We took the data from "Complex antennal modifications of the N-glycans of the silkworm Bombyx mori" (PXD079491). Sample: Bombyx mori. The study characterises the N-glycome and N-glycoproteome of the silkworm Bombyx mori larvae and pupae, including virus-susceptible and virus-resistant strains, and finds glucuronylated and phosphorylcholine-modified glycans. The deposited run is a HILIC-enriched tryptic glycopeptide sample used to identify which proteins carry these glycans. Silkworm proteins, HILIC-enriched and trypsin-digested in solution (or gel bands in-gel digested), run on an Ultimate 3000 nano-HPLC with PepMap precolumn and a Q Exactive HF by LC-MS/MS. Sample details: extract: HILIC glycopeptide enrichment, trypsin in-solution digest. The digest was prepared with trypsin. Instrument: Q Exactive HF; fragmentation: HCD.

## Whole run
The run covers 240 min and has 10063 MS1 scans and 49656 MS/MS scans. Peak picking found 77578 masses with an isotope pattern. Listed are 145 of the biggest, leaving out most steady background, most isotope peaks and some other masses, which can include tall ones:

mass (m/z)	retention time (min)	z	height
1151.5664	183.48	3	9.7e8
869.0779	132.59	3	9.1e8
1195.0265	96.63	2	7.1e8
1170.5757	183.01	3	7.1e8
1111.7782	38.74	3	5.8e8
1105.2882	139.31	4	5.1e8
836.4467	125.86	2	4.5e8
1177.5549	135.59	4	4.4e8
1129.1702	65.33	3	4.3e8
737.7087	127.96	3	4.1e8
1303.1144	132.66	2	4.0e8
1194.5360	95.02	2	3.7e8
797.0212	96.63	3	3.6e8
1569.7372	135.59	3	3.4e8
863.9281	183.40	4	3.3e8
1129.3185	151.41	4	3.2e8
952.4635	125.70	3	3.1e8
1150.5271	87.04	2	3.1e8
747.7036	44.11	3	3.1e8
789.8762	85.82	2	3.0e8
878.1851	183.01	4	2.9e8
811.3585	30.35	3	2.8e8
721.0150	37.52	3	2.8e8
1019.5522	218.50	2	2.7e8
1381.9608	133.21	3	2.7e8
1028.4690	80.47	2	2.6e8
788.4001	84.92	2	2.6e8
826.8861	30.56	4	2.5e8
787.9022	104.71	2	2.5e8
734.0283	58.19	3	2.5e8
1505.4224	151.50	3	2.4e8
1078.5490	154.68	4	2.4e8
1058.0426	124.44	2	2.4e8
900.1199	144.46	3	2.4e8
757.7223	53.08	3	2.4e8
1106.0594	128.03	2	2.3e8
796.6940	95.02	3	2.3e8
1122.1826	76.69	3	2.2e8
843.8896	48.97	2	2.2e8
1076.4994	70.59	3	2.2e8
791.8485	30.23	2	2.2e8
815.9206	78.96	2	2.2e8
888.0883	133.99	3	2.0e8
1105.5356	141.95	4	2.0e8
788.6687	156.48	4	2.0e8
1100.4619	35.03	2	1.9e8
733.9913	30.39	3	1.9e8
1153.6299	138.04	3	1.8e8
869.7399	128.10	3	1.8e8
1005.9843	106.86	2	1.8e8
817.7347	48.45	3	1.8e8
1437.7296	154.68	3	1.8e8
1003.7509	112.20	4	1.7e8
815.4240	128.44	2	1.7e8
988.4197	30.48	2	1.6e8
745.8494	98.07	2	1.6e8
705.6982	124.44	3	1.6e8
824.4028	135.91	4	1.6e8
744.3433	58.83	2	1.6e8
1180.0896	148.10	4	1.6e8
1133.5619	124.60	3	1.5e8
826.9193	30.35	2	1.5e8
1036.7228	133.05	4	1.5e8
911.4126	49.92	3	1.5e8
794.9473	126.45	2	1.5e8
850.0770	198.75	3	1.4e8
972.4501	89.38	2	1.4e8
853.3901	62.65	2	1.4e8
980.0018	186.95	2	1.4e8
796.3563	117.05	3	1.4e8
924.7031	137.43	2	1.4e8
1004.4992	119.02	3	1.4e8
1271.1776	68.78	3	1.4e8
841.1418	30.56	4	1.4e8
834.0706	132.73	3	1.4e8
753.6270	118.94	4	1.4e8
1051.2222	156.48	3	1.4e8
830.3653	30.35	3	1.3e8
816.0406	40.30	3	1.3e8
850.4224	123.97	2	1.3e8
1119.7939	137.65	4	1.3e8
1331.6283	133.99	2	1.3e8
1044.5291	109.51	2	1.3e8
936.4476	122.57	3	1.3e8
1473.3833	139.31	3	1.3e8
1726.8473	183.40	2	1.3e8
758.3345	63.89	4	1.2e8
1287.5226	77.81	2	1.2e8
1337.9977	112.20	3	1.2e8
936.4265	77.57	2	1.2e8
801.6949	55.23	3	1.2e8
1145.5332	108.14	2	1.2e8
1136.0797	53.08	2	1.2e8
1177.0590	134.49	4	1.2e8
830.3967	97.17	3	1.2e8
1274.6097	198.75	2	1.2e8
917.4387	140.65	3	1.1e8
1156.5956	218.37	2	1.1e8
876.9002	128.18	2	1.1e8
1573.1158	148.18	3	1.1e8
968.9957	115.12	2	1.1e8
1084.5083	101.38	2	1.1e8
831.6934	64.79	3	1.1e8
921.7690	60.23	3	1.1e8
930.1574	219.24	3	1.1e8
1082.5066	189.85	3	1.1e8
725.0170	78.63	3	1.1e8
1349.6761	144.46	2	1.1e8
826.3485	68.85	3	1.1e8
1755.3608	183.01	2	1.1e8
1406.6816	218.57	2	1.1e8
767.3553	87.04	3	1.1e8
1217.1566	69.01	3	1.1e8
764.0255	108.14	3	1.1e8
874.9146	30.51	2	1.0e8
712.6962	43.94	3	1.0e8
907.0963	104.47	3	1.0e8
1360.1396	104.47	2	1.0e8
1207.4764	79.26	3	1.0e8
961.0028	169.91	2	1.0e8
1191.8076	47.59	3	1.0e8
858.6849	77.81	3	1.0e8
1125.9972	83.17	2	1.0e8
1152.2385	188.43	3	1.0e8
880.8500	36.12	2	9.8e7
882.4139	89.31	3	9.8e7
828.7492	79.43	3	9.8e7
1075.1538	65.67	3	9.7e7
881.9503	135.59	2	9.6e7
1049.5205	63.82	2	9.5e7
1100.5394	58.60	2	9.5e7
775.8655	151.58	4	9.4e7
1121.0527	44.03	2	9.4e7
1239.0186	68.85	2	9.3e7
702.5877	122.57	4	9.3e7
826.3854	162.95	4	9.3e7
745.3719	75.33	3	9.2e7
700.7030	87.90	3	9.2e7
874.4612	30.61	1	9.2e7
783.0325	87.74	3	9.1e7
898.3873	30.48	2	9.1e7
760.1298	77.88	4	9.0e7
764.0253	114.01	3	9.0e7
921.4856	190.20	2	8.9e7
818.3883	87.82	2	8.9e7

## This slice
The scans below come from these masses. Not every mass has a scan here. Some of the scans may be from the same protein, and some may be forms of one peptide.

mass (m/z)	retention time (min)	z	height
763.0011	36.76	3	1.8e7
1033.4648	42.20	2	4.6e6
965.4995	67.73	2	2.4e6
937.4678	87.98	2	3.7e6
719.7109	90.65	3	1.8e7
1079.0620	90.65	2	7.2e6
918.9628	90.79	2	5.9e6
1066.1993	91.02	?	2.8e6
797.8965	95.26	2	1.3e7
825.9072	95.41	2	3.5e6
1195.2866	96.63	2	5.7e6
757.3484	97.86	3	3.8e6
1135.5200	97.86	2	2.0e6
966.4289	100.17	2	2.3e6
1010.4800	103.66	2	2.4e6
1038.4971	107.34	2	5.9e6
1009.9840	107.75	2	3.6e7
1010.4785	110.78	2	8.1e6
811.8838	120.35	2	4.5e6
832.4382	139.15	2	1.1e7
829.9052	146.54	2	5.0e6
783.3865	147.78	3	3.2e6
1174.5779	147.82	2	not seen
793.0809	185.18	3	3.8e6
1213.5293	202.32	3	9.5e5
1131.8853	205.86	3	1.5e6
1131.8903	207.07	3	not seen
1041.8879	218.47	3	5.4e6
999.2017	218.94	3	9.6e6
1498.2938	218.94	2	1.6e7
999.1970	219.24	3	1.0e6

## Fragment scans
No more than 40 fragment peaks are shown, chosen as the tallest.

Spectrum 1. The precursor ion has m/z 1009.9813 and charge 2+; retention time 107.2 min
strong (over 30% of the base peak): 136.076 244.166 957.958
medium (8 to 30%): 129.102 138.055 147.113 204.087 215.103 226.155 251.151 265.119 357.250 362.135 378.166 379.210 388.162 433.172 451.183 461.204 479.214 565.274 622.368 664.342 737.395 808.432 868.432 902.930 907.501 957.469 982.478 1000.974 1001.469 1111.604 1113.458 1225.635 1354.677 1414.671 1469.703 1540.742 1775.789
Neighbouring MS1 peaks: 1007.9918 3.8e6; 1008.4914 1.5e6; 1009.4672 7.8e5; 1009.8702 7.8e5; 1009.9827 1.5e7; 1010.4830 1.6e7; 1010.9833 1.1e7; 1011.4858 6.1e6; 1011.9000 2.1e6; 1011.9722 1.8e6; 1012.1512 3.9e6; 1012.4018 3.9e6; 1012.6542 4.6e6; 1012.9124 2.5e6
Top hit: VDYTADENGFVADGAHIPK, 0.99
From: Putative cuticle protein (BmorCPR41, C0H6N3)
Annotation: 147.11 y1+, 244.17 y2+, 357.25 y3+, 622.37 y6+, 737.40 y7+, 808.43 y8+, 907.50 y9+, 1225.64 y12+, 1354.68 y13+, 1469.70 y14+, 1540.74 y15+, 902.93 y17++, 215.10 b2+, 378.17 b3+, 479.21 b4+, 1775.79 b17+, 129.10 y1-H2O+, 226.16 y2-H2O+, 461.20 b4-H2O+, 1000.97 prec-H2O++, 1001.47 prec-NH3++, 251.15 HI internal, 265.12 YT internal, 379.21 GAHI internal, 451.18 DYTA internal, 136.08 immonium Y

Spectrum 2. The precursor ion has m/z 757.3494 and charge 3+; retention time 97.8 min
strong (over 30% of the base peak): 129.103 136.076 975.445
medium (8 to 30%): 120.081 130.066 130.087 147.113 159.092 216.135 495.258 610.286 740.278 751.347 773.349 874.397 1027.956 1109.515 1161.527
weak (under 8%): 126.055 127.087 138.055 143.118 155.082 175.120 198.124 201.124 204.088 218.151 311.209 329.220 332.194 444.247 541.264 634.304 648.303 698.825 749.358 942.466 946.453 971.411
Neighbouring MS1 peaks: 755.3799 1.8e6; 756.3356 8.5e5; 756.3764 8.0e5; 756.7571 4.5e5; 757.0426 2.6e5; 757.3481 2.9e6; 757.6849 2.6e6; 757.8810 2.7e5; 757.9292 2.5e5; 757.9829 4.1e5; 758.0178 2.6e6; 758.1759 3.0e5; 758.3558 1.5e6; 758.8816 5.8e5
Top hit: SKLDGDKDSYWTTYDYNAK, 0.99
From: Peroxisomal multifunctional enzyme type 2 (101745499, A0A8R2AN00)
Annotation: 147.11 y1+, 218.15 y2+, 332.19 y3+, 495.26 y4+, 610.29 y5+, 773.35 y6+, 874.40 y7+, 975.45 y8+, 1161.53 y9+, 971.41 y16++, 1027.96 y17++, 216.14 b2+, 329.22 b3+, 444.25 b4+, 946.45 b9+, 1109.52 b10+, 648.30 b11++, 698.83 b12++, 129.10 y1-H2O+, 130.09 y1-NH3+, 201.12 y2-NH3+, 198.12 b2-H2O+, 311.21 b3-H2O+, 751.35 prec-H2O+++, 136.08 immonium Y, 159.09 immonium W

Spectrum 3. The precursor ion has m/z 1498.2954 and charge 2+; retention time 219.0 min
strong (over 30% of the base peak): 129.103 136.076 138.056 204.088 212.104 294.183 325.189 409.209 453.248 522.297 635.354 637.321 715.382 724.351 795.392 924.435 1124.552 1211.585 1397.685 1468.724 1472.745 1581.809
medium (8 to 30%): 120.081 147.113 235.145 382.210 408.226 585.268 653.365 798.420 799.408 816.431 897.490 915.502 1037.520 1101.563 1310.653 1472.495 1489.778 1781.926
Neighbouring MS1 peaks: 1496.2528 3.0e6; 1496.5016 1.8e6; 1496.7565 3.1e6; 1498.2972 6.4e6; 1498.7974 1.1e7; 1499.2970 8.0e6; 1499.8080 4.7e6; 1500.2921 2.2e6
Top hit: YVAGPNLTVADLSLIASVSSLEASDIDFK, 0.99
From: Glutathione S-transferase delta (GST delta, Q60GK5)
Annotation: 147.11 y1+, 294.18 y2+, 409.21 y3+, 522.30 y4+, 637.32 y5+, 724.35 y6+, 795.39 y7+, 924.44 y8+, 1037.52 y9+, 1124.55 y10+, 1211.59 y11+, 1310.65 y12+, 1397.69 y13+, 1468.72 y14+, 1581.81 y15+, 1781.93 y17+, 715.38 b7+, 816.43 b8+, 915.50 b9+, 1101.56 b11+, 129.10 y1-H2O+, 585.27 b6-NH3+, 798.42 b8-H2O+, 799.41 b8-NH3+, 897.49 b9-H2O+, 235.15 a2+, 1489.78 prec-NH3++, 212.10 PN internal, 325.19 PNL internal, 382.21 GPNL internal, 120.08 immonium F, 136.08 immonium Y

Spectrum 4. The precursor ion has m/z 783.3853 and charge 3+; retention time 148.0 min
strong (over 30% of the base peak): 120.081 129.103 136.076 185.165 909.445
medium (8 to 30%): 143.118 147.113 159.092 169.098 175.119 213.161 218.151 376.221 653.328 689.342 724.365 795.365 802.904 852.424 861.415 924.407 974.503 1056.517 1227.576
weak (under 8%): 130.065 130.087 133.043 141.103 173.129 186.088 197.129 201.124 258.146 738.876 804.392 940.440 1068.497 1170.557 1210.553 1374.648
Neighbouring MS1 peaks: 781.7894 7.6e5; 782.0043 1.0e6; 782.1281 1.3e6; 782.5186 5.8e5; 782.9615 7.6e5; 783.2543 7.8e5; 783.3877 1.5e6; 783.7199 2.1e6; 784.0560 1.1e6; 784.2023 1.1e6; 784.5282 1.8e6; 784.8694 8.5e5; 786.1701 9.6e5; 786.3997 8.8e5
Top hit: IVMTSSNAGLFGNFGQANYSAAK, 0.99
From: Peroxisomal multifunctional enzyme type 2 (101745499, A0A8R2AN00)
Annotation: 147.11 y1+, 218.15 y2+, 376.22 y4+, 653.33 y6+, 724.37 y7+, 852.42 y8+, 909.45 y9+, 1056.52 y10+, 1170.56 y11+, 1227.58 y12+, 1374.65 y13+, 1068.50 y21++, 213.16 b2+, 804.39 b8+, 861.42 b9+, 974.50 b10+, 129.10 y1-H2O+, 130.09 y1-NH3+, 201.12 y2-NH3+, 1210.55 y12-NH3+, 185.17 a2+, 186.09 NA internal, 120.08 immonium F, 136.08 immonium Y

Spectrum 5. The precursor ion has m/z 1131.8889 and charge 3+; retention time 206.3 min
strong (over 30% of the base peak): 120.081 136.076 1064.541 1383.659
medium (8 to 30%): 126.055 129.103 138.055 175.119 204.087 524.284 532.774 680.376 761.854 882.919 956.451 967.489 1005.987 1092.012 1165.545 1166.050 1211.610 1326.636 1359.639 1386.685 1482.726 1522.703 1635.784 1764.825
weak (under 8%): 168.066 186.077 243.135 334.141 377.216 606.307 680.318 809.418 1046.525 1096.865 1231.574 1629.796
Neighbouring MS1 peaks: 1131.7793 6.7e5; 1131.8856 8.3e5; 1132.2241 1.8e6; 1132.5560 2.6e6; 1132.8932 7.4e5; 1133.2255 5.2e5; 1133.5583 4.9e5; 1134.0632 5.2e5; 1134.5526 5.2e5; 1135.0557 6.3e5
Top hit: FADFTNVLHGEQYIEFVGDFPGTEGVFTTR, 0.99
From: Peroxisomal multifunctional enzyme type 2 (101745499, A0A8R2AN00)
Annotation: 175.12 y1+, 377.22 y3+, 524.28 y4+, 680.38 y6+, 809.42 y7+, 967.49 y9+, 1064.54 y10+, 532.77 y10++, 1211.61 y11+, 606.31 y11++, 1326.64 y12+, 1383.66 y13+, 1482.73 y14+, 1629.80 y15+, 334.14 b3+, 1231.57 b11+, 1359.64 b12+, 680.32 b12++, 1522.70 b13+, 761.85 b13++, 1635.78 b14+, 1764.83 b15+, 882.92 b15++, 956.45 b16++, 1005.99 b17++, 1092.01 b19++, 1165.55 b20++, 1046.53 y10-H2O+, 1166.05 y21-H2O++, 243.14 IE internal, 120.08 immonium F, 136.08 immonium Y

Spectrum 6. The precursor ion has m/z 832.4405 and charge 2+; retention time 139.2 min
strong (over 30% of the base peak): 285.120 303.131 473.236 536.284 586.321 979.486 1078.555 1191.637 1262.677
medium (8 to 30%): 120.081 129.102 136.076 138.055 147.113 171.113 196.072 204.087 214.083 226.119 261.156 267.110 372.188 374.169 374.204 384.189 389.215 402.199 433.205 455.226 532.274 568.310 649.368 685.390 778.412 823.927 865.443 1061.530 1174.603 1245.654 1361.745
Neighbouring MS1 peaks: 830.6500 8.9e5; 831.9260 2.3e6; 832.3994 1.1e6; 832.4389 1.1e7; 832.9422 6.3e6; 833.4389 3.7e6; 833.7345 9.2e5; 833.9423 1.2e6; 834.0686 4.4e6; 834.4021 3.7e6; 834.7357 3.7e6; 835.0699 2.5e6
Top hit: GSSAVAIVNSEIFQNK, 0.99
From: Peroxisomal multifunctional enzyme type 2 (101745499, A0A8R2AN00)
Annotation: 147.11 y1+, 261.16 y2+, 389.22 y3+, 536.28 y4+, 649.37 y5+, 778.41 y6+, 865.44 y7+, 979.49 y8+, 1078.56 y9+, 1191.64 y10+, 1262.68 y11+, 1361.75 y12+, 303.13 b4+, 402.20 b5+, 473.24 b6+, 586.32 b7+, 685.39 b8+, 129.10 y1-H2O+, 372.19 y3-NH3+, 1061.53 y9-NH3+, 1174.60 y10-NH3+, 1245.65 y11-NH3+, 214.08 b3-H2O+, 285.12 b4-H2O+, 384.19 b5-H2O+, 455.23 b6-H2O+, 568.31 b7-H2O+, 374.20 a5+, 823.93 prec-NH3++, 171.11 AV internal, 120.08 immonium F

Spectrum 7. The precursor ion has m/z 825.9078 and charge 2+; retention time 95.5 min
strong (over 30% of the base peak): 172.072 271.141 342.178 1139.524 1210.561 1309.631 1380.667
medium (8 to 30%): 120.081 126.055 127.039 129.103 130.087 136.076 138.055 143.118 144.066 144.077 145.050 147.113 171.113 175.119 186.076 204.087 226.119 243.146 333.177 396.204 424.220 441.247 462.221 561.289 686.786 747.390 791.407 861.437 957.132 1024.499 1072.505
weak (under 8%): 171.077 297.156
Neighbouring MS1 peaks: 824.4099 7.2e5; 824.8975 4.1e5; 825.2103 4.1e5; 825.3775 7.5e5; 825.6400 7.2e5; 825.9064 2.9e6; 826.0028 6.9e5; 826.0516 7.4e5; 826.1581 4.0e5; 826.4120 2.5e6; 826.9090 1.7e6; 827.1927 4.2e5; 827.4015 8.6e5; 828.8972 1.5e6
Top hit: (cam)-GGVAVADYNSVVEGEK, 0.70
From: Peroxisomal multifunctional enzyme type 2 (101745499, A0A8R2AN00), if the peptide is right
Annotation: 147.11 y1+, 333.18 y3+, 462.22 y4+, 561.29 y5+, 747.39 y7+, 861.44 y8+, 1024.50 y9+, 1139.52 y10+, 1210.56 y11+, 1309.63 y12+, 1380.67 y13+, 172.07 b2+, 271.14 b3+, 342.18 b4+, 441.25 b5+, 129.10 y1-H2O+, 130.09 y1-NH3+, 1072.51 b11-H2O+, 144.08 a2+, 243.15 a3+, 143.12 VA-CO internal, 171.11 VA internal, 136.08 immonium Y

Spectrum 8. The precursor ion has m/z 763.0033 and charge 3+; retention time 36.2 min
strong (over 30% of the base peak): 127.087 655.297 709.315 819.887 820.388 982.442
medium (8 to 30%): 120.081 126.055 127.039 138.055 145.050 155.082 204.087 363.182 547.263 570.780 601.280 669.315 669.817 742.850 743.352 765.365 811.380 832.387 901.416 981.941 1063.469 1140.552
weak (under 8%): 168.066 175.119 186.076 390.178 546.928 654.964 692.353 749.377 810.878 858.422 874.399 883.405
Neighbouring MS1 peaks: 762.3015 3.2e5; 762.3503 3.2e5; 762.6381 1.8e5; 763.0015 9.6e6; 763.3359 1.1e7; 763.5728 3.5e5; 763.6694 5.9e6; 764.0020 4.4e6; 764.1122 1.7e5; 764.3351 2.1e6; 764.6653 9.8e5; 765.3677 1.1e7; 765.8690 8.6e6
Top hit: no peptide assigned

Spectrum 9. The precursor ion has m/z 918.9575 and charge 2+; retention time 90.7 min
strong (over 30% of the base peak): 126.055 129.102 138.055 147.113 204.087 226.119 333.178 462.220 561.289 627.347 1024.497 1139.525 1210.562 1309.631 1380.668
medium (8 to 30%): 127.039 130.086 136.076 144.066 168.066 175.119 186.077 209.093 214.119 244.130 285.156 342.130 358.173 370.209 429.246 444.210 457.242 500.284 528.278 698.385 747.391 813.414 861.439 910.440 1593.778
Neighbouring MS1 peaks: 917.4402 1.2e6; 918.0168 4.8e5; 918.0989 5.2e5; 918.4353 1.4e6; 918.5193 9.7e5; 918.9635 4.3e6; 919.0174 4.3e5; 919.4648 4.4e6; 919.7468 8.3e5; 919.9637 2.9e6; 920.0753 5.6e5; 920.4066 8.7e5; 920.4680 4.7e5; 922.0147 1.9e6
Top hit: DKGGVAVADYNSVVEGEK, 0.99
From: Peroxisomal multifunctional enzyme type 2 (101745499, A0A8R2AN00)
Annotation: 147.11 y1+, 333.18 y3+, 462.22 y4+, 561.29 y5+, 747.39 y7+, 861.44 y8+, 1024.50 y9+, 1139.53 y10+, 1210.56 y11+, 1309.63 y12+, 1380.67 y13+, 1593.78 y16+, 244.13 b2+, 358.17 b4+, 457.24 b5+, 528.28 b6+, 627.35 b7+, 698.39 b8+, 813.41 b9+, 129.10 y1-H2O+, 130.09 y1-NH3+, 444.21 y4-H2O+, 226.12 b2-H2O+, 429.25 a5+, 500.28 a6+, 910.44 prec-NH3++, 214.12 GGV internal, 285.16 GGVA internal, 136.08 immonium Y

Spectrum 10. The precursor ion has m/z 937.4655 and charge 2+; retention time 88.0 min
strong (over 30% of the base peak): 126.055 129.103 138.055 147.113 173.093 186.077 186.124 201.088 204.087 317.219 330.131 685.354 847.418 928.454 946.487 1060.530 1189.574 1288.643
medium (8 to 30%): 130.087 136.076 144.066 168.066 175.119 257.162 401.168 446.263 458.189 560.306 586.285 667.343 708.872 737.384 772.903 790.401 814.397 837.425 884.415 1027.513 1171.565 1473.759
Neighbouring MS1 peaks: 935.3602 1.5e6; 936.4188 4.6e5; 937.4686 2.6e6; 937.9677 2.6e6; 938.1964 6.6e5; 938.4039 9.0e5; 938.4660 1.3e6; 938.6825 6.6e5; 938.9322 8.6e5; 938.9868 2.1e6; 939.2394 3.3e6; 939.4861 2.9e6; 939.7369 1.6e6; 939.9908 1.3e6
Top hit: AEEAGKVENVGTENEGIK, 0.99
From: Putative cuticle protein (BmorCPR41, C0H6N3)
Annotation: 147.11 y1+, 317.22 y3+, 446.26 y4+, 560.31 y5+, 790.40 y7+, 847.42 y8+, 946.49 y9+, 1060.53 y10+, 1189.57 y11+, 1288.64 y12+, 708.87 y13++, 1473.76 y14+, 737.38 y14++, 772.90 y15++, 837.43 y16++, 201.09 b2+, 330.13 b3+, 401.17 b4+, 458.19 b5+, 586.29 b6+, 685.35 b7+, 814.40 b8+, 1027.51 b10+, 129.10 y1-H2O+, 130.09 y1-NH3+, 1171.57 y11-H2O+, 667.34 b7-H2O+, 173.09 a2+, 186.12 GK internal, 257.16 AGK internal

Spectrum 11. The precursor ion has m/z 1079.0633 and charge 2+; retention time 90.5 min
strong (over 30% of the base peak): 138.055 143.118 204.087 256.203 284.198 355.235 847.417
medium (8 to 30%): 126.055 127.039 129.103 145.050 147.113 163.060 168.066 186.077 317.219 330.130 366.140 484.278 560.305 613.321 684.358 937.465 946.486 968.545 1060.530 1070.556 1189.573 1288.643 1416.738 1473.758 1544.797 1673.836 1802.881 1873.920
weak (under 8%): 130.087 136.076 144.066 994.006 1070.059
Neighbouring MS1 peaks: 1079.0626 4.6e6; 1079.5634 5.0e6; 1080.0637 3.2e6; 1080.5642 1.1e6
Compared with scan 10, the neutral mass is about 283.20 Da heavier. The peaks in common include scan 10's y3+, y5+, y8+, y9+, y10+, y11+, y12+ and y14+. Moved by the same mass: scan 10's b2+ to 484.28 (b4+ here), b3+ to 613.32 (b5+ here), b4+ to 684.36 (b6+ here), b7+ to 968.55 (b9+ here).
Top hit: (cam)-ILAEEAGKVENVGTENEGIK, 0.85
From: Putative cuticle protein (BmorCPR41, C0H6N3)
Annotation: 147.11 y1+, 317.22 y3+, 560.31 y5+, 847.42 y8+, 946.49 y9+, 1060.53 y10+, 1189.57 y11+, 1288.64 y12+, 1416.74 y13+, 1473.76 y14+, 1544.80 y15+, 1673.84 y16+, 1802.88 y17+, 1873.92 y18+, 937.47 y18++, 994.01 y19++, 284.20 b2+, 355.24 b3+, 484.28 b4+, 613.32 b5+, 684.36 b6+, 968.55 b9+, 129.10 y1-H2O+, 130.09 y1-NH3+, 143.12 a1+, 256.20 a2+, 1070.06 prec-H2O++, 330.13 AEE internal, 1070.56 prec-H2O++ isotope

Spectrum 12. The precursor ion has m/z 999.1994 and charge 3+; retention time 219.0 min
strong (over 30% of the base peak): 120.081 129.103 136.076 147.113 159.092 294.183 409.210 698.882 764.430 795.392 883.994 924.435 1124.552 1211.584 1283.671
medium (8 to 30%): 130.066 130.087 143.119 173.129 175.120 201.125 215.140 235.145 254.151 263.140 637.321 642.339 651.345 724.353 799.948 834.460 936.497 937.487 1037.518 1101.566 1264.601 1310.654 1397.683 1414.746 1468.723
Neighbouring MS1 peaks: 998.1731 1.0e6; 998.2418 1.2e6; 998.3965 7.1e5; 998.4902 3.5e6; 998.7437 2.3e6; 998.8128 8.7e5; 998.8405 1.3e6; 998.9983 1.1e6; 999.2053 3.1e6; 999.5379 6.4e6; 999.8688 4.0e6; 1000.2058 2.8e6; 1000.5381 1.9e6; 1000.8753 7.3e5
The same neutral mass as scan 3, at another charge and at about the same time. Shared peaks include that scan's y7+, y8+, y9+, y10+, y11+, y12+, y13+ and y14+.
Top hit: YVAGPNLTVADLSLIASVSSLEASDIDFK, 0.99
From: Glutathione S-transferase delta (GST delta, Q60GK5)
Annotation: 147.11 y1+, 294.18 y2+, 409.21 y3+, 637.32 y5+, 724.35 y6+, 795.39 y7+, 924.44 y8+, 1037.52 y9+, 1124.55 y10+, 1211.58 y11+, 1310.65 y12+, 1397.68 y13+, 1468.72 y14+, 263.14 b2+, 1101.57 b11+, 129.10 y1-H2O+, 130.09 y1-NH3+, 1283.67 b13-H2O+, 235.15 a2+, 173.13 TV-CO internal, 201.13 TV internal, 215.14 LT internal, 120.08 immonium F, 136.08 immonium Y

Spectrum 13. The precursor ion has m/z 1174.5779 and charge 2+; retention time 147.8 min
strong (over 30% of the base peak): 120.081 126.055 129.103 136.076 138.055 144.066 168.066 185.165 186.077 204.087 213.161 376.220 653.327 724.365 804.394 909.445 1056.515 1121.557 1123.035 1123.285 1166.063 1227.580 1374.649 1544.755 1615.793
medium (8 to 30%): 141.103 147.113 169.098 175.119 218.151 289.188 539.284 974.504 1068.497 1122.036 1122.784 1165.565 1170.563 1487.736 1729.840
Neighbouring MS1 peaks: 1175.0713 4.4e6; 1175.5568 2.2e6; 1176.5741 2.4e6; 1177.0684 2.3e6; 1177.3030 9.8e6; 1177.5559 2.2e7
Same neutral mass as scan 4, in a different charge state and at about the same time. Recurring here: that scan's y6+, y7+, y9+, y10+, y11+, y12+, y13+ and y21++.
Top hit: IVMTSSNAGLFGNFGQANYSAAK, 0.99
From: Peroxisomal multifunctional enzyme type 2 (101745499, A0A8R2AN00)
Annotation: 147.11 y1+, 218.15 y2+, 289.19 y3+, 376.22 y4+, 539.28 y5+, 653.33 y6+, 724.37 y7+, 909.45 y9+, 1056.52 y10+, 1170.56 y11+, 1227.58 y12+, 1374.65 y13+, 1487.74 y14+, 1544.76 y15+, 1615.79 y16+, 1729.84 y17+, 1068.50 y21++, 213.16 b2+, 804.39 b8+, 974.50 b10+, 129.10 y1-H2O+, 185.17 a2+, 1165.57 prec-H2O++, 1166.06 prec-NH3++, 120.08 immonium F, 136.08 immonium Y

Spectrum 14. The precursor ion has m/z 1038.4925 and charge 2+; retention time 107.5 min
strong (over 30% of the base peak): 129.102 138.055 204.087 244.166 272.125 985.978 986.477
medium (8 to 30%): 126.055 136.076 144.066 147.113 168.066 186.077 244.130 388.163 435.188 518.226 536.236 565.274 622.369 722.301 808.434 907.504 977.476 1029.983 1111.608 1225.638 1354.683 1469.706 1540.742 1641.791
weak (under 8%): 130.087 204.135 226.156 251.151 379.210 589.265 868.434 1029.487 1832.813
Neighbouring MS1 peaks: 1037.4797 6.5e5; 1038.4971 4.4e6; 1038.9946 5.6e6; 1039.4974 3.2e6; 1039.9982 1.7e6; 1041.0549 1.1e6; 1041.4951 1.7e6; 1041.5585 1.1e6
Against scan 1, the neutral mass is about 57.02 Da heavier. The peaks in common include scan 1's y2+, y6+, y8+, y9+, y12+, y13+, y14+ and y15+. Shifted by that mass: that scan's b2+ to 272.13, b3+ to 435.19, b4+ to 536.24, b17+ to 1832.81.
Top hit: (cam)-VDYTADENGFVADGAHIPK, 0.70
From: Putative cuticle protein (BmorCPR41, C0H6N3), if the peptide is right
Annotation: 147.11 y1+, 244.17 y2+, 622.37 y6+, 808.43 y8+, 907.50 y9+, 1225.64 y12+, 1354.68 y13+, 1469.71 y14+, 1540.74 y15+, 1641.79 y16+, 272.13 b2+, 435.19 b3+, 536.24 b4+, 722.30 b6+, 1832.81 b17+, 130.09 y1-NH3+, 226.16 y2-H2O+, 518.23 b4-H2O+, 589.27 b5-H2O+, 129.10 a1+, 244.13 a2+, 1029.49 prec-H2O++, 1029.98 prec-NH3++, 251.15 HI internal, 379.21 GAHI internal, 136.08 immonium Y

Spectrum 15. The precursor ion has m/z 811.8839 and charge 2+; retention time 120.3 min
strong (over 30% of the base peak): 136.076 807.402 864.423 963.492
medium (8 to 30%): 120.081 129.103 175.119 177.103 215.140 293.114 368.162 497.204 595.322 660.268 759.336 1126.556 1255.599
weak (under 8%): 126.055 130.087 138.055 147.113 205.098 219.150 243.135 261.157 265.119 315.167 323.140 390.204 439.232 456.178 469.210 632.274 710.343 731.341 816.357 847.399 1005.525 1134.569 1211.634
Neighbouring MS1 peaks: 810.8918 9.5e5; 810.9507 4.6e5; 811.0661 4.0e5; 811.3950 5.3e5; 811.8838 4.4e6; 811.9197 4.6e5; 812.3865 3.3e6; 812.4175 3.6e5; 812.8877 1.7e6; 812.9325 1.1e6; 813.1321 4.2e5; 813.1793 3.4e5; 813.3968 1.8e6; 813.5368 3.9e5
Top hit: GFYEYVGPDGVTYR, 0.99
From: Putative cuticle protein (BmorCPR41, C0H6N3)
Annotation: 175.12 y1+, 439.23 y3+, 595.32 y5+, 710.34 y6+, 807.40 y7+, 864.42 y8+, 963.49 y9+, 1126.56 y10+, 1255.60 y11+, 205.10 b2+, 368.16 b3+, 497.20 b4+, 660.27 b5+, 759.34 b6+, 816.36 b7+, 847.40 y8-NH3+, 177.10 a2+, 469.21 a4+, 632.27 a5+, 731.34 a6+, 265.12 TY internal, 293.11 YE internal, 456.18 YEY internal, 120.08 immonium F, 136.08 immonium Y

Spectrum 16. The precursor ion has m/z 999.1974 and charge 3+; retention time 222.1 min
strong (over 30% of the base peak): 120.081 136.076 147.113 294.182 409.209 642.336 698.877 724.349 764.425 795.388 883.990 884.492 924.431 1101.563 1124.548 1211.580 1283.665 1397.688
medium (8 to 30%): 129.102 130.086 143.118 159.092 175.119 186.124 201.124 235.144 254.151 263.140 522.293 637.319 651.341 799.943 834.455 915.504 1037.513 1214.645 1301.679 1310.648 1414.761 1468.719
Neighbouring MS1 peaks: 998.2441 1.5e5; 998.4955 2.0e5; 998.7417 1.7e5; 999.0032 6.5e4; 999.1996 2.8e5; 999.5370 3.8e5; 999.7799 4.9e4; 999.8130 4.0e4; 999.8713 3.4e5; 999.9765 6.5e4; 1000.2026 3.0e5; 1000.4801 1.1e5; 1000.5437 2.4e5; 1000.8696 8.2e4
Same neutral mass as scan 3, in a different charge state, but 3 min later. Shared peaks include that scan's y7+, y8+, y9+, y10+, y11+, y12+, y13+ and y14+.
Top hit: YVAGPNLTVADLSLIASVSSLEASDIDFK, 0.99
From: Glutathione S-transferase delta (GST delta, Q60GK5)
Annotation: 147.11 y1+, 294.18 y2+, 409.21 y3+, 522.29 y4+, 637.32 y5+, 724.35 y6+, 795.39 y7+, 924.43 y8+, 1037.51 y9+, 1124.55 y10+, 1211.58 y11+, 1310.65 y12+, 1397.69 y13+, 1468.72 y14+, 263.14 b2+, 1101.56 b11+, 1214.65 b12+, 1301.68 b13+, 1414.76 b14+, 129.10 y1-H2O+, 130.09 y1-NH3+, 1283.67 b13-H2O+, 235.14 a2+, 201.12 TV internal, 120.08 immonium F, 136.08 immonium Y

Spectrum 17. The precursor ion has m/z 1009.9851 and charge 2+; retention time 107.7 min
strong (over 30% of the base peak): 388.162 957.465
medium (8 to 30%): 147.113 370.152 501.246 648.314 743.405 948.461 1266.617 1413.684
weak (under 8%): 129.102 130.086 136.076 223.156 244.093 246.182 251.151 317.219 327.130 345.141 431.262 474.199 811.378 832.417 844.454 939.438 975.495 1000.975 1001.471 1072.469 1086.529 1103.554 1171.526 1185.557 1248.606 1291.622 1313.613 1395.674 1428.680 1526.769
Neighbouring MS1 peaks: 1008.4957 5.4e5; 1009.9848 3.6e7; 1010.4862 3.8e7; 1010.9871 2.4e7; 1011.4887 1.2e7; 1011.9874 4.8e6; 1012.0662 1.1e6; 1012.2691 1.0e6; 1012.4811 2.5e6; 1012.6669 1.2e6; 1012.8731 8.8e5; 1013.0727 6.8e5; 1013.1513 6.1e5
Top hit: VDYTADENGFVADGAHIPK, 0.60
From: Putative cuticle protein (BmorCPR41, C0H6N3), if the peptide is right
Annotation: 147.11 y1+, 129.10 y1-H2O+, 130.09 y1-NH3+, 1000.98 prec-H2O++, 1001.47 prec-NH3++, 136.08 immonium Y

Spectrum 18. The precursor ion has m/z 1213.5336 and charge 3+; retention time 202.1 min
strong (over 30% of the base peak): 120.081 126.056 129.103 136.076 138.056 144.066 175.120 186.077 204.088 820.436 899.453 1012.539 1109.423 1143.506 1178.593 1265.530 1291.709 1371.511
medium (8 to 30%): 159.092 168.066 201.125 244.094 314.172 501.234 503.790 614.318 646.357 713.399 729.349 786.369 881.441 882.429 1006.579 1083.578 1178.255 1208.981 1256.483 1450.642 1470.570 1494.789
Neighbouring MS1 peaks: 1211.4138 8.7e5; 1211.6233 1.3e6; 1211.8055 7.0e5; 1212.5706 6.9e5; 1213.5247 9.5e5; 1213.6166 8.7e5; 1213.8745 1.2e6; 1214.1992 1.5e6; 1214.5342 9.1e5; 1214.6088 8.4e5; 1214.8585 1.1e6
Top hit: no confident match

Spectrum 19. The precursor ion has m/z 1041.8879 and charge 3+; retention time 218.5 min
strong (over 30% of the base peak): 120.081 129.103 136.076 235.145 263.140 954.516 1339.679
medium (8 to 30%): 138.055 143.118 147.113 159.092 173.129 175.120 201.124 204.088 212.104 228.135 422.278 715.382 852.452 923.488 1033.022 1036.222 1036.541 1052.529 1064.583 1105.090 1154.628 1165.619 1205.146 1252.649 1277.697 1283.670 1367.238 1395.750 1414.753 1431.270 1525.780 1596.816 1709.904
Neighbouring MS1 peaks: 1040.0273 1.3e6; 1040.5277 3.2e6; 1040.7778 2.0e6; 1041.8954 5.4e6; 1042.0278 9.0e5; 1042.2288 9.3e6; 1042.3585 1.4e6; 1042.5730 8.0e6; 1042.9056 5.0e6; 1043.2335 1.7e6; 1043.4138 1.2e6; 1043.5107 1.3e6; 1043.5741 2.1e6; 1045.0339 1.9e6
Compared with scan 12, the neutral mass is about 128.07 Da heavier. The peaks in common include scan 12's b2+ and y1+. Moved by the same mass: that scan's y13+ to 1525.78 (y14+ here), y14+ to 1596.82 (y15+ here).
Top hit: YVAGPNLTVADLSLIASVSSLEASDIDFKK, 0.99
From: Glutathione S-transferase delta (GST delta, Q60GK5)
Annotation: 147.11 y1+, 422.28 y3+, 852.45 y7+, 923.49 y8+, 1052.53 y9+, 1165.62 y10+, 1252.65 y11+, 1339.68 y12+, 1525.78 y14+, 1596.82 y15+, 1709.90 y16+, 1105.09 y21++, 1154.63 y22++, 1205.15 y23++, 1367.24 y26++, 1395.75 y27++, 1431.27 y28++, 954.52 y28+++, 263.14 b2+, 715.38 b7+, 1414.75 b14+, 129.10 y1-H2O+, 1283.67 b13-H2O+, 235.15 a2+, 1036.22 prec-NH3+++, 173.13 TV-CO internal, 201.12 TV internal, 212.10 PN internal, 228.14 NL internal, 120.08 immonium F, 136.08 immonium Y

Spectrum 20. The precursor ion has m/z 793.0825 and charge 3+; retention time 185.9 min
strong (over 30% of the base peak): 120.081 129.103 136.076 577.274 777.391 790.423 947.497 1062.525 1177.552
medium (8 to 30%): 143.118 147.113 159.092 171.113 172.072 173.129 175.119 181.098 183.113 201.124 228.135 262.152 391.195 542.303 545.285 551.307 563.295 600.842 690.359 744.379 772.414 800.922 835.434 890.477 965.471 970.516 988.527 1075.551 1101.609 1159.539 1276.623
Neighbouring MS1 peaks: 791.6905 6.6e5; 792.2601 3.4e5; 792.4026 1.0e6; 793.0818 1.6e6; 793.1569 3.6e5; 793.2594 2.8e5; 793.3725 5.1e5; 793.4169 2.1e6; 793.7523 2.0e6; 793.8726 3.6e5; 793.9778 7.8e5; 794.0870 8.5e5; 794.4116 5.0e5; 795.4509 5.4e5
Top hit: LNPQHTVPTLVDDGLSIWESR, 0.99
From: Glutathione S-transferase delta (GST delta, Q60GK5)
Annotation: 175.12 y1+, 262.15 y2+, 391.20 y3+, 577.27 y4+, 690.36 y5+, 777.39 y6+, 890.48 y7+, 947.50 y8+, 1062.53 y9+, 1177.55 y10+, 1276.62 y11+, 1075.55 y19++, 228.14 b2+, 790.42 b7+, 988.53 b9+, 1101.61 b10+, 551.31 b10++, 600.84 b11++, 744.38 b14++, 800.92 b15++, 1159.54 y10-H2O+, 772.41 b7-H2O+, 970.52 b9-H2O+, 542.30 b10-H2O++, 835.43 b16-H2O++, 143.12 GL-CO internal, 171.11 GL internal, 173.13 TV-CO internal, 183.11 TV-H2O internal, 201.12 TV internal, 563.30 PQHTV internal, 159.09 immonium W

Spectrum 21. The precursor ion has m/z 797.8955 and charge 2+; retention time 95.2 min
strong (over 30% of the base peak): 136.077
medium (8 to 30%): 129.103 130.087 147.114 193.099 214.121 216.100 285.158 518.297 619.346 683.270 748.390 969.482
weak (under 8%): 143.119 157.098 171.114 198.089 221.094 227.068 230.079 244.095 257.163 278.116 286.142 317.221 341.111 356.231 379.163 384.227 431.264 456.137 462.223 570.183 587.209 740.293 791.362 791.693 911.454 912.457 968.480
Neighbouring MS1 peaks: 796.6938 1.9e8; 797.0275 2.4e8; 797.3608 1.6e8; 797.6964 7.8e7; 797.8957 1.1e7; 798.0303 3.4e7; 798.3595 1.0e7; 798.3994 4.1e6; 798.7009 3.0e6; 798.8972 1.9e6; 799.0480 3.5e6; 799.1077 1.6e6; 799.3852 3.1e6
Top hit: GGVAVADYNSVVEGEK as its M+1 isotope, 0.65; GGVAVADYN(deam)SVVEGEK, 0.10
The 1 Da shift has two readings: isotope or deamidation.
From: Peroxisomal multifunctional enzyme type 2 (101745499, A0A8R2AN00), if the peptide is right
Annotation, taking the likeliest candidate: 147.11 y1+, 462.22 y4+, 214.12 b3+, 285.16 b4+, 384.23 b5+, 129.10 y1-H2O+, 130.09 y1-NH3+, 257.16 a4+, 356.23 a5+, 143.12 VA-CO internal, 157.10 GV internal, 171.11 VA internal, 278.12 YN internal, 286.14 VAD internal, 136.08 immonium Y

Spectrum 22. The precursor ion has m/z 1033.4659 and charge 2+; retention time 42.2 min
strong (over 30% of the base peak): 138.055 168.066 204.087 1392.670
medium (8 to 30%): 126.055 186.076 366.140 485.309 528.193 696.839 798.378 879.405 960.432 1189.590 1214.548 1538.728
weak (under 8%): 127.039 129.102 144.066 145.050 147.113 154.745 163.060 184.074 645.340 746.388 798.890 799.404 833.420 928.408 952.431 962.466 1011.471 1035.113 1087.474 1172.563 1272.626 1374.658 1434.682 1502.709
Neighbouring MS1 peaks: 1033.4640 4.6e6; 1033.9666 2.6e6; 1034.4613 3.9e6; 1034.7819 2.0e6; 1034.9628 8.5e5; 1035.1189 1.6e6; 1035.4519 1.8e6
Top hit: LN(HexNAc2Hex2Fuc1)ESTC(cam)PIQK, 0.90
From: Alpha-mannosidase (A0A8R1WHJ5)
Annotation: 147.11 y1+, 485.31 y4+, 645.34 y5+, 746.39 y6+, 833.42 y7+, 962.47 y8+, 129.10 y1-H2O+, 138.06 oxonium HexNAc fragment, 144.07 oxonium HexNAc fragment, 168.07 oxonium HexNAc-2H2O, 186.08 oxonium HexNAc-H2O, 204.09 oxonium HexNAc, 366.14 oxonium HexHexNAc, 528.19 oxonium Hex2HexNAc, 696.84 Y1++, 798.38 Y2++, 879.41 Y3++, 960.43 Y4++, 1189.59 Y0+, 1392.67 Y1+, 1538.73 Y1+Fuc+

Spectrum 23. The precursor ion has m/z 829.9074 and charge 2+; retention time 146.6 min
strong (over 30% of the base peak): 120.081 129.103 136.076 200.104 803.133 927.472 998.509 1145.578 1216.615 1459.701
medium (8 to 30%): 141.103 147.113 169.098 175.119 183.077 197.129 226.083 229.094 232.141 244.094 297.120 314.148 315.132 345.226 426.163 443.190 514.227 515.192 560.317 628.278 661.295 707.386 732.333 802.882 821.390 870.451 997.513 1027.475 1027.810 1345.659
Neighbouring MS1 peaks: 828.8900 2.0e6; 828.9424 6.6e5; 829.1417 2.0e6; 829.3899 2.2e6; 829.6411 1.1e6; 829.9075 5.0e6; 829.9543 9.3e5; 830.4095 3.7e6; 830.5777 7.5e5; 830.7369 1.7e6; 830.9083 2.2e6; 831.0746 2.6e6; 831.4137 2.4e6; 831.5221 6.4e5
Top hit: AQNEAFAGYFSQIGR, 0.99
From: NIPSNAP protein (Q2F671)
Annotation: 175.12 y1+, 232.14 y2+, 345.23 y3+, 560.32 y5+, 707.39 y6+, 870.45 y7+, 927.47 y8+, 998.51 y9+, 1145.58 y10+, 1216.62 y11+, 1345.66 y12+, 1459.70 y13+, 200.10 b2+, 314.15 b3+, 443.19 b4+, 514.23 b5+, 661.30 b6+, 732.33 b7+, 183.08 b2-NH3+, 297.12 b3-NH3+, 426.16 b4-NH3+, 821.39 prec-NH3++, 226.08 NE-H2O internal, 244.09 NE internal, 315.13 NEA internal, 120.08 immonium F, 136.08 immonium Y

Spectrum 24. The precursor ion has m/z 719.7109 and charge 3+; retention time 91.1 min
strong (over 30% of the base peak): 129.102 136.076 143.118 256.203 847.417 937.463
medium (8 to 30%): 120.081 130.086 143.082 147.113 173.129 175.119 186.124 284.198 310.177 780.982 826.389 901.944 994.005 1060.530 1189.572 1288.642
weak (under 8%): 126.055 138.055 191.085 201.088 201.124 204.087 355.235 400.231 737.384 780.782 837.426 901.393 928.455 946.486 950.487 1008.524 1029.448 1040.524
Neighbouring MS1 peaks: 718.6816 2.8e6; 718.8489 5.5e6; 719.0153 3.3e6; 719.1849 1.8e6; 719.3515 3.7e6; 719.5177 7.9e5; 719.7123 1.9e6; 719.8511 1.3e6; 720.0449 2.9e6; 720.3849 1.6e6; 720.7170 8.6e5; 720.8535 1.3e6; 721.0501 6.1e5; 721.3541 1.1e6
The same neutral mass as scan 11, in a different charge state. Shared peaks include scan 11's y1+, y8+, y9+, y10+, y11+, y12+, y18++ and y19++.
Top hit: (cam)-ILAEEAGKVENVGTENEGIK, 0.85
From: Putative cuticle protein (BmorCPR41, C0H6N3)
Annotation: 147.11 y1+, 847.42 y8+, 946.49 y9+, 1060.53 y10+, 1189.57 y11+, 1288.64 y12+, 737.38 y14++, 837.43 y16++, 901.94 y17++, 937.46 y18++, 994.01 y19++, 284.20 b2+, 355.24 b3+, 129.10 y1-H2O+, 130.09 y1-NH3+, 143.12 a1+, 256.20 a2+, 186.12 GK internal, 201.09 AE internal

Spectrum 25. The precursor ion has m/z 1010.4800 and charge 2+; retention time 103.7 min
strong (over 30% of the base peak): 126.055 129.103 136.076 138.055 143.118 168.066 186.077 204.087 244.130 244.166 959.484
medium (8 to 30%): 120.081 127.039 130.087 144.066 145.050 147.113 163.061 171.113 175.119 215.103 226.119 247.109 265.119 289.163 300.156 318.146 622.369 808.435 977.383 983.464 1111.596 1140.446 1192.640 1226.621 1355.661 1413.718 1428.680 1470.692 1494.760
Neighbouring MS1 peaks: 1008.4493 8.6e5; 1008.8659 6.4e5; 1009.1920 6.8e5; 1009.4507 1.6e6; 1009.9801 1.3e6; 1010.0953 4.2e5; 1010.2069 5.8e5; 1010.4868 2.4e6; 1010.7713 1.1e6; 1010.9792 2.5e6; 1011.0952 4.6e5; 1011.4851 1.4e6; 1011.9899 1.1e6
Against scan 1, this peptide measures about 1.00 Da heavier. Shared peaks include scan 1's b2+, y1+, y2+, y6+ and y8+. Moved by the same mass: scan 1's y12+ to 1226.62, y13+ to 1355.66, y14+ to 1470.69.
Top hit: VDYTADEN(deam)GFVADGAHIPK, 0.99
From: Putative cuticle protein (BmorCPR41, C0H6N3)
Annotation: 147.11 y1+, 244.17 y2+, 622.37 y6+, 808.44 y8+, 1111.60 y11+, 1226.62 y12+, 1355.66 y13+, 1470.69 y14+, 215.10 b2+, 129.10 y1-H2O+, 130.09 y1-NH3+, 120.08 immonium F, 136.08 immonium Y

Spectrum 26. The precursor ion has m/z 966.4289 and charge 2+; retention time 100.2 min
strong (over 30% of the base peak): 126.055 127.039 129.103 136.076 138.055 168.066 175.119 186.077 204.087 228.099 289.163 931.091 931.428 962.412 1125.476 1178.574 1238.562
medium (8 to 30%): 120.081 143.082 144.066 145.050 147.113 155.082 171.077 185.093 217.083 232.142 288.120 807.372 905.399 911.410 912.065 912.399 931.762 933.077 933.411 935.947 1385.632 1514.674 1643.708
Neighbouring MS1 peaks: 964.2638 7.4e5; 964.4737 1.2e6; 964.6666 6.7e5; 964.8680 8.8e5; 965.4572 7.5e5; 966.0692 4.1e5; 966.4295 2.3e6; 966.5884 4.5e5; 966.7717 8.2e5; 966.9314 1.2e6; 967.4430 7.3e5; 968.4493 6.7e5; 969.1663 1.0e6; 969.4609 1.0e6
Top hit: KC(cam)EEFIYGGC(cam)LGNDNR, 0.99
From: Chymotrypsin inhibitor fb (CI-fb, Q5MBP2)
Annotation: 175.12 y1+, 289.16 y2+, 905.40 y8+, 962.41 y9+, 1125.48 y10+, 1238.56 y11+, 1385.63 y12+, 1514.67 y13+, 807.37 b6+, 120.08 immonium F, 136.08 immonium Y

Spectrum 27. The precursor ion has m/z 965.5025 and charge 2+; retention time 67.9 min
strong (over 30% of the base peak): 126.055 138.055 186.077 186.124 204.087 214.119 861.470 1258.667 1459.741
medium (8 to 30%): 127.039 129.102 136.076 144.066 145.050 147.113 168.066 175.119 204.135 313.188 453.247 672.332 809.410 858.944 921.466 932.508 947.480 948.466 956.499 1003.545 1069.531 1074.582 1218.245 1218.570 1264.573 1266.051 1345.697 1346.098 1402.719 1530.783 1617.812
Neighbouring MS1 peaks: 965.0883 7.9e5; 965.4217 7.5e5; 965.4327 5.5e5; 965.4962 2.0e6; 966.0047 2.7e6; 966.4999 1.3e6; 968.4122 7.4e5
Top hit: NVVSAGGSPSAAAPSTASGTLK, 0.99
From: Peroxisomal multifunctional enzyme type 2 (101745499, A0A8R2AN00)
Annotation: 147.11 y1+, 861.47 y9+, 932.51 y10+, 1003.55 y11+, 1074.58 y12+, 1258.67 y14+, 1345.70 y15+, 1402.72 y16+, 1459.74 y17+, 1530.78 y18+, 1617.81 y19+, 809.41 y19++, 858.94 y20++, 214.12 b2+, 313.19 b3+, 672.33 b8+, 1069.53 b13+, 129.10 y1-H2O+, 453.25 b5-H2O+, 186.12 a2+, 956.50 prec-H2O++

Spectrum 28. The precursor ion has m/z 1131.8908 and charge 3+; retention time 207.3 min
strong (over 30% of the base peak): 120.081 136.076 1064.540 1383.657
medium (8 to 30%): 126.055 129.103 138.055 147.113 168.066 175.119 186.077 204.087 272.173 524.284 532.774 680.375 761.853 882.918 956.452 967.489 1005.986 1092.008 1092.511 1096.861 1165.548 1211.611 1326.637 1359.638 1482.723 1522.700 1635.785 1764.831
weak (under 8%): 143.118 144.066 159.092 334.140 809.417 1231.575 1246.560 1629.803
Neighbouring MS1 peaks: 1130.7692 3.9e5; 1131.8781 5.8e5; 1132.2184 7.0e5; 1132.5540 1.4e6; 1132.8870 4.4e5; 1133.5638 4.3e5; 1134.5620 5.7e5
The same precursor as scan 5. Recurring here: scan 5's y9+, y10+, y10++, y11+, y12+, y13+, y14+ and y15+.
Top hit: FADFTNVLHGEQYIEFVGDFPGTEGVFTTR, 0.99
From: Peroxisomal multifunctional enzyme type 2 (101745499, A0A8R2AN00)
Annotation: 175.12 y1+, 524.28 y4+, 680.38 y6+, 809.42 y7+, 967.49 y9+, 1064.54 y10+, 532.77 y10++, 1211.61 y11+, 1326.64 y12+, 1383.66 y13+, 1482.72 y14+, 1629.80 y15+, 334.14 b3+, 1231.58 b11+, 1359.64 b12+, 1522.70 b13+, 761.85 b13++, 1635.79 b14+, 1764.83 b15+, 882.92 b15++, 956.45 b16++, 1005.99 b17++, 1092.01 b19++, 1165.55 b20++, 120.08 immonium F, 136.08 immonium Y, 1092.51 b19++ isotope

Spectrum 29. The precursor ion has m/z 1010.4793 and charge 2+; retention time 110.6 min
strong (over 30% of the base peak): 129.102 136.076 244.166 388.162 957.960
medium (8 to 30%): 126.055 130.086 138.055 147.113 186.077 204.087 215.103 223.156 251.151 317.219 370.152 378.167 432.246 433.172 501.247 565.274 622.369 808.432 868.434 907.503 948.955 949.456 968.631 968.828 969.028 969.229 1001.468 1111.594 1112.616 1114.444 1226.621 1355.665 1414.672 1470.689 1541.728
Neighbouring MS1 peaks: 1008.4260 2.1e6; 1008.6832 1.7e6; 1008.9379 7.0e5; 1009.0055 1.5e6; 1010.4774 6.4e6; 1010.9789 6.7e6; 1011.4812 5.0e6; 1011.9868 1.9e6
The same precursor as scan 25, but 7 min later. Shared peaks include that scan's y1+, y2+, y6+, y8+, y11+, y12+, y13+ and y14+.
Top hit: VDYTADEN(deam)GFVADGAHIPK, 0.99
From: Putative cuticle protein (BmorCPR41, C0H6N3)
Annotation: 147.11 y1+, 244.17 y2+, 622.37 y6+, 808.43 y8+, 907.50 y9+, 1111.59 y11+, 1226.62 y12+, 1355.67 y13+, 1470.69 y14+, 1541.73 y15+, 215.10 b2+, 378.17 b3+, 129.10 y1-H2O+, 130.09 y1-NH3+, 1001.47 prec-H2O++, 223.16 HI-CO internal, 251.15 HI internal, 136.08 immonium Y

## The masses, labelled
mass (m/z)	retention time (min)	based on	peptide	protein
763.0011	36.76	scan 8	unknown	-
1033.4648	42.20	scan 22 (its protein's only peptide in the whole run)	LN(HexNAc2Hex2Fuc1)ESTC(cam)PIQK	Alpha-mannosidase (A0A8R1WHJ5) (rests on one peptide)
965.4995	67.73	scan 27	NVVSAGGSPSAAAPSTASGTLK	Peroxisomal multifunctional enzyme type 2 (A0A8R2AN00)
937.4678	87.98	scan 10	AEEAGKVENVGTENEGIK	BmorCPR41
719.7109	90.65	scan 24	(cam)-ILAEEAGKVENVGTENEGIK	BmorCPR41
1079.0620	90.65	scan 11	(cam)-ILAEEAGKVENVGTENEGIK	BmorCPR41
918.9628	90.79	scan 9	DKGGVAVADYNSVVEGEK	Peroxisomal multifunctional enzyme type 2 (A0A8R2AN00)
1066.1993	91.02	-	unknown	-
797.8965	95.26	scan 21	GGVAVADYNSVVEGEK as its M+1 isotope (uncertain)	Peroxisomal multifunctional enzyme type 2 (A0A8R2AN00), if the peptide is right
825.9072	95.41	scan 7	(cam)-GGVAVADYNSVVEGEK (uncertain)	Peroxisomal multifunctional enzyme type 2 (A0A8R2AN00), if the peptide is right
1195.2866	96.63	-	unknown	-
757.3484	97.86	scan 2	SKLDGDKDSYWTTYDYNAK	Peroxisomal multifunctional enzyme type 2 (A0A8R2AN00)
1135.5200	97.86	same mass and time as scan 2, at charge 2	SKLDGDKDSYWTTYDYNAK	Peroxisomal multifunctional enzyme type 2 (A0A8R2AN00)
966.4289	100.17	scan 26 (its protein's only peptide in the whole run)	KC(cam)EEFIYGGC(cam)LGNDNR	CI-fb (rests on one peptide)
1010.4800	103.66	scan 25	VDYTADEN(deam)GFVADGAHIPK	BmorCPR41
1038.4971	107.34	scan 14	(cam)-VDYTADENGFVADGAHIPK (uncertain)	BmorCPR41, if the peptide is right
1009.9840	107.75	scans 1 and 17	VDYTADENGFVADGAHIPK	BmorCPR41
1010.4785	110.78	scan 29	VDYTADEN(deam)GFVADGAHIPK	BmorCPR41
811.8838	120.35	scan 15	GFYEYVGPDGVTYR	BmorCPR41
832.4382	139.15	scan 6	GSSAVAIVNSEIFQNK	Peroxisomal multifunctional enzyme type 2 (A0A8R2AN00)
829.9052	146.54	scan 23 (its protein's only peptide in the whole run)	AQNEAFAGYFSQIGR	NIPSNAP protein (Q2F671) (rests on one peptide)
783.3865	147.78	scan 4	IVMTSSNAGLFGNFGQANYSAAK	Peroxisomal multifunctional enzyme type 2 (A0A8R2AN00)
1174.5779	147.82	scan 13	IVMTSSNAGLFGNFGQANYSAAK	Peroxisomal multifunctional enzyme type 2 (A0A8R2AN00)
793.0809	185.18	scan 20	LNPQHTVPTLVDDGLSIWESR	GST delta
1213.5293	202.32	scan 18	unknown	-
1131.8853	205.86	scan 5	FADFTNVLHGEQYIEFVGDFPGTEGVFTTR	Peroxisomal multifunctional enzyme type 2 (A0A8R2AN00)
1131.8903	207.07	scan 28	FADFTNVLHGEQYIEFVGDFPGTEGVFTTR	Peroxisomal multifunctional enzyme type 2 (A0A8R2AN00)
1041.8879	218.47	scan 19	YVAGPNLTVADLSLIASVSSLEASDIDFKK	GST delta
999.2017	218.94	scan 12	YVAGPNLTVADLSLIASVSSLEASDIDFK	GST delta
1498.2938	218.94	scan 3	YVAGPNLTVADLSLIASVSSLEASDIDFK	GST delta
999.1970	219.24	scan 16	YVAGPNLTVADLSLIASVSSLEASDIDFK	GST delta

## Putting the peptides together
- Scans 1, 10, 11, 15, 24, 25 and 29: 4 peptides of Putative cuticle protein (BmorCPR41, C0H6N3). These scans cover residues 185-204 and 207-239 of its 239 residues. Scans 14 and 17 may belong here too.
- Scans 2, 4, 5, 6, 9, 13, 27 and 28: 6 peptides of Peroxisomal multifunctional enzyme type 2 (101745499, A0A8R2AN00). These scans cover residues 62-79, 144-166, 305-323, 380-409, 419-434 and 590-611 of its 722 residues. Scans 7 and 21 may belong here too.
- Scans 3, 12, 16, 19 and 20: 3 peptides of Glutathione S-transferase delta (GST delta, Q60GK5). These scans cover residues 48-68 and 148-177 of its 216 residues.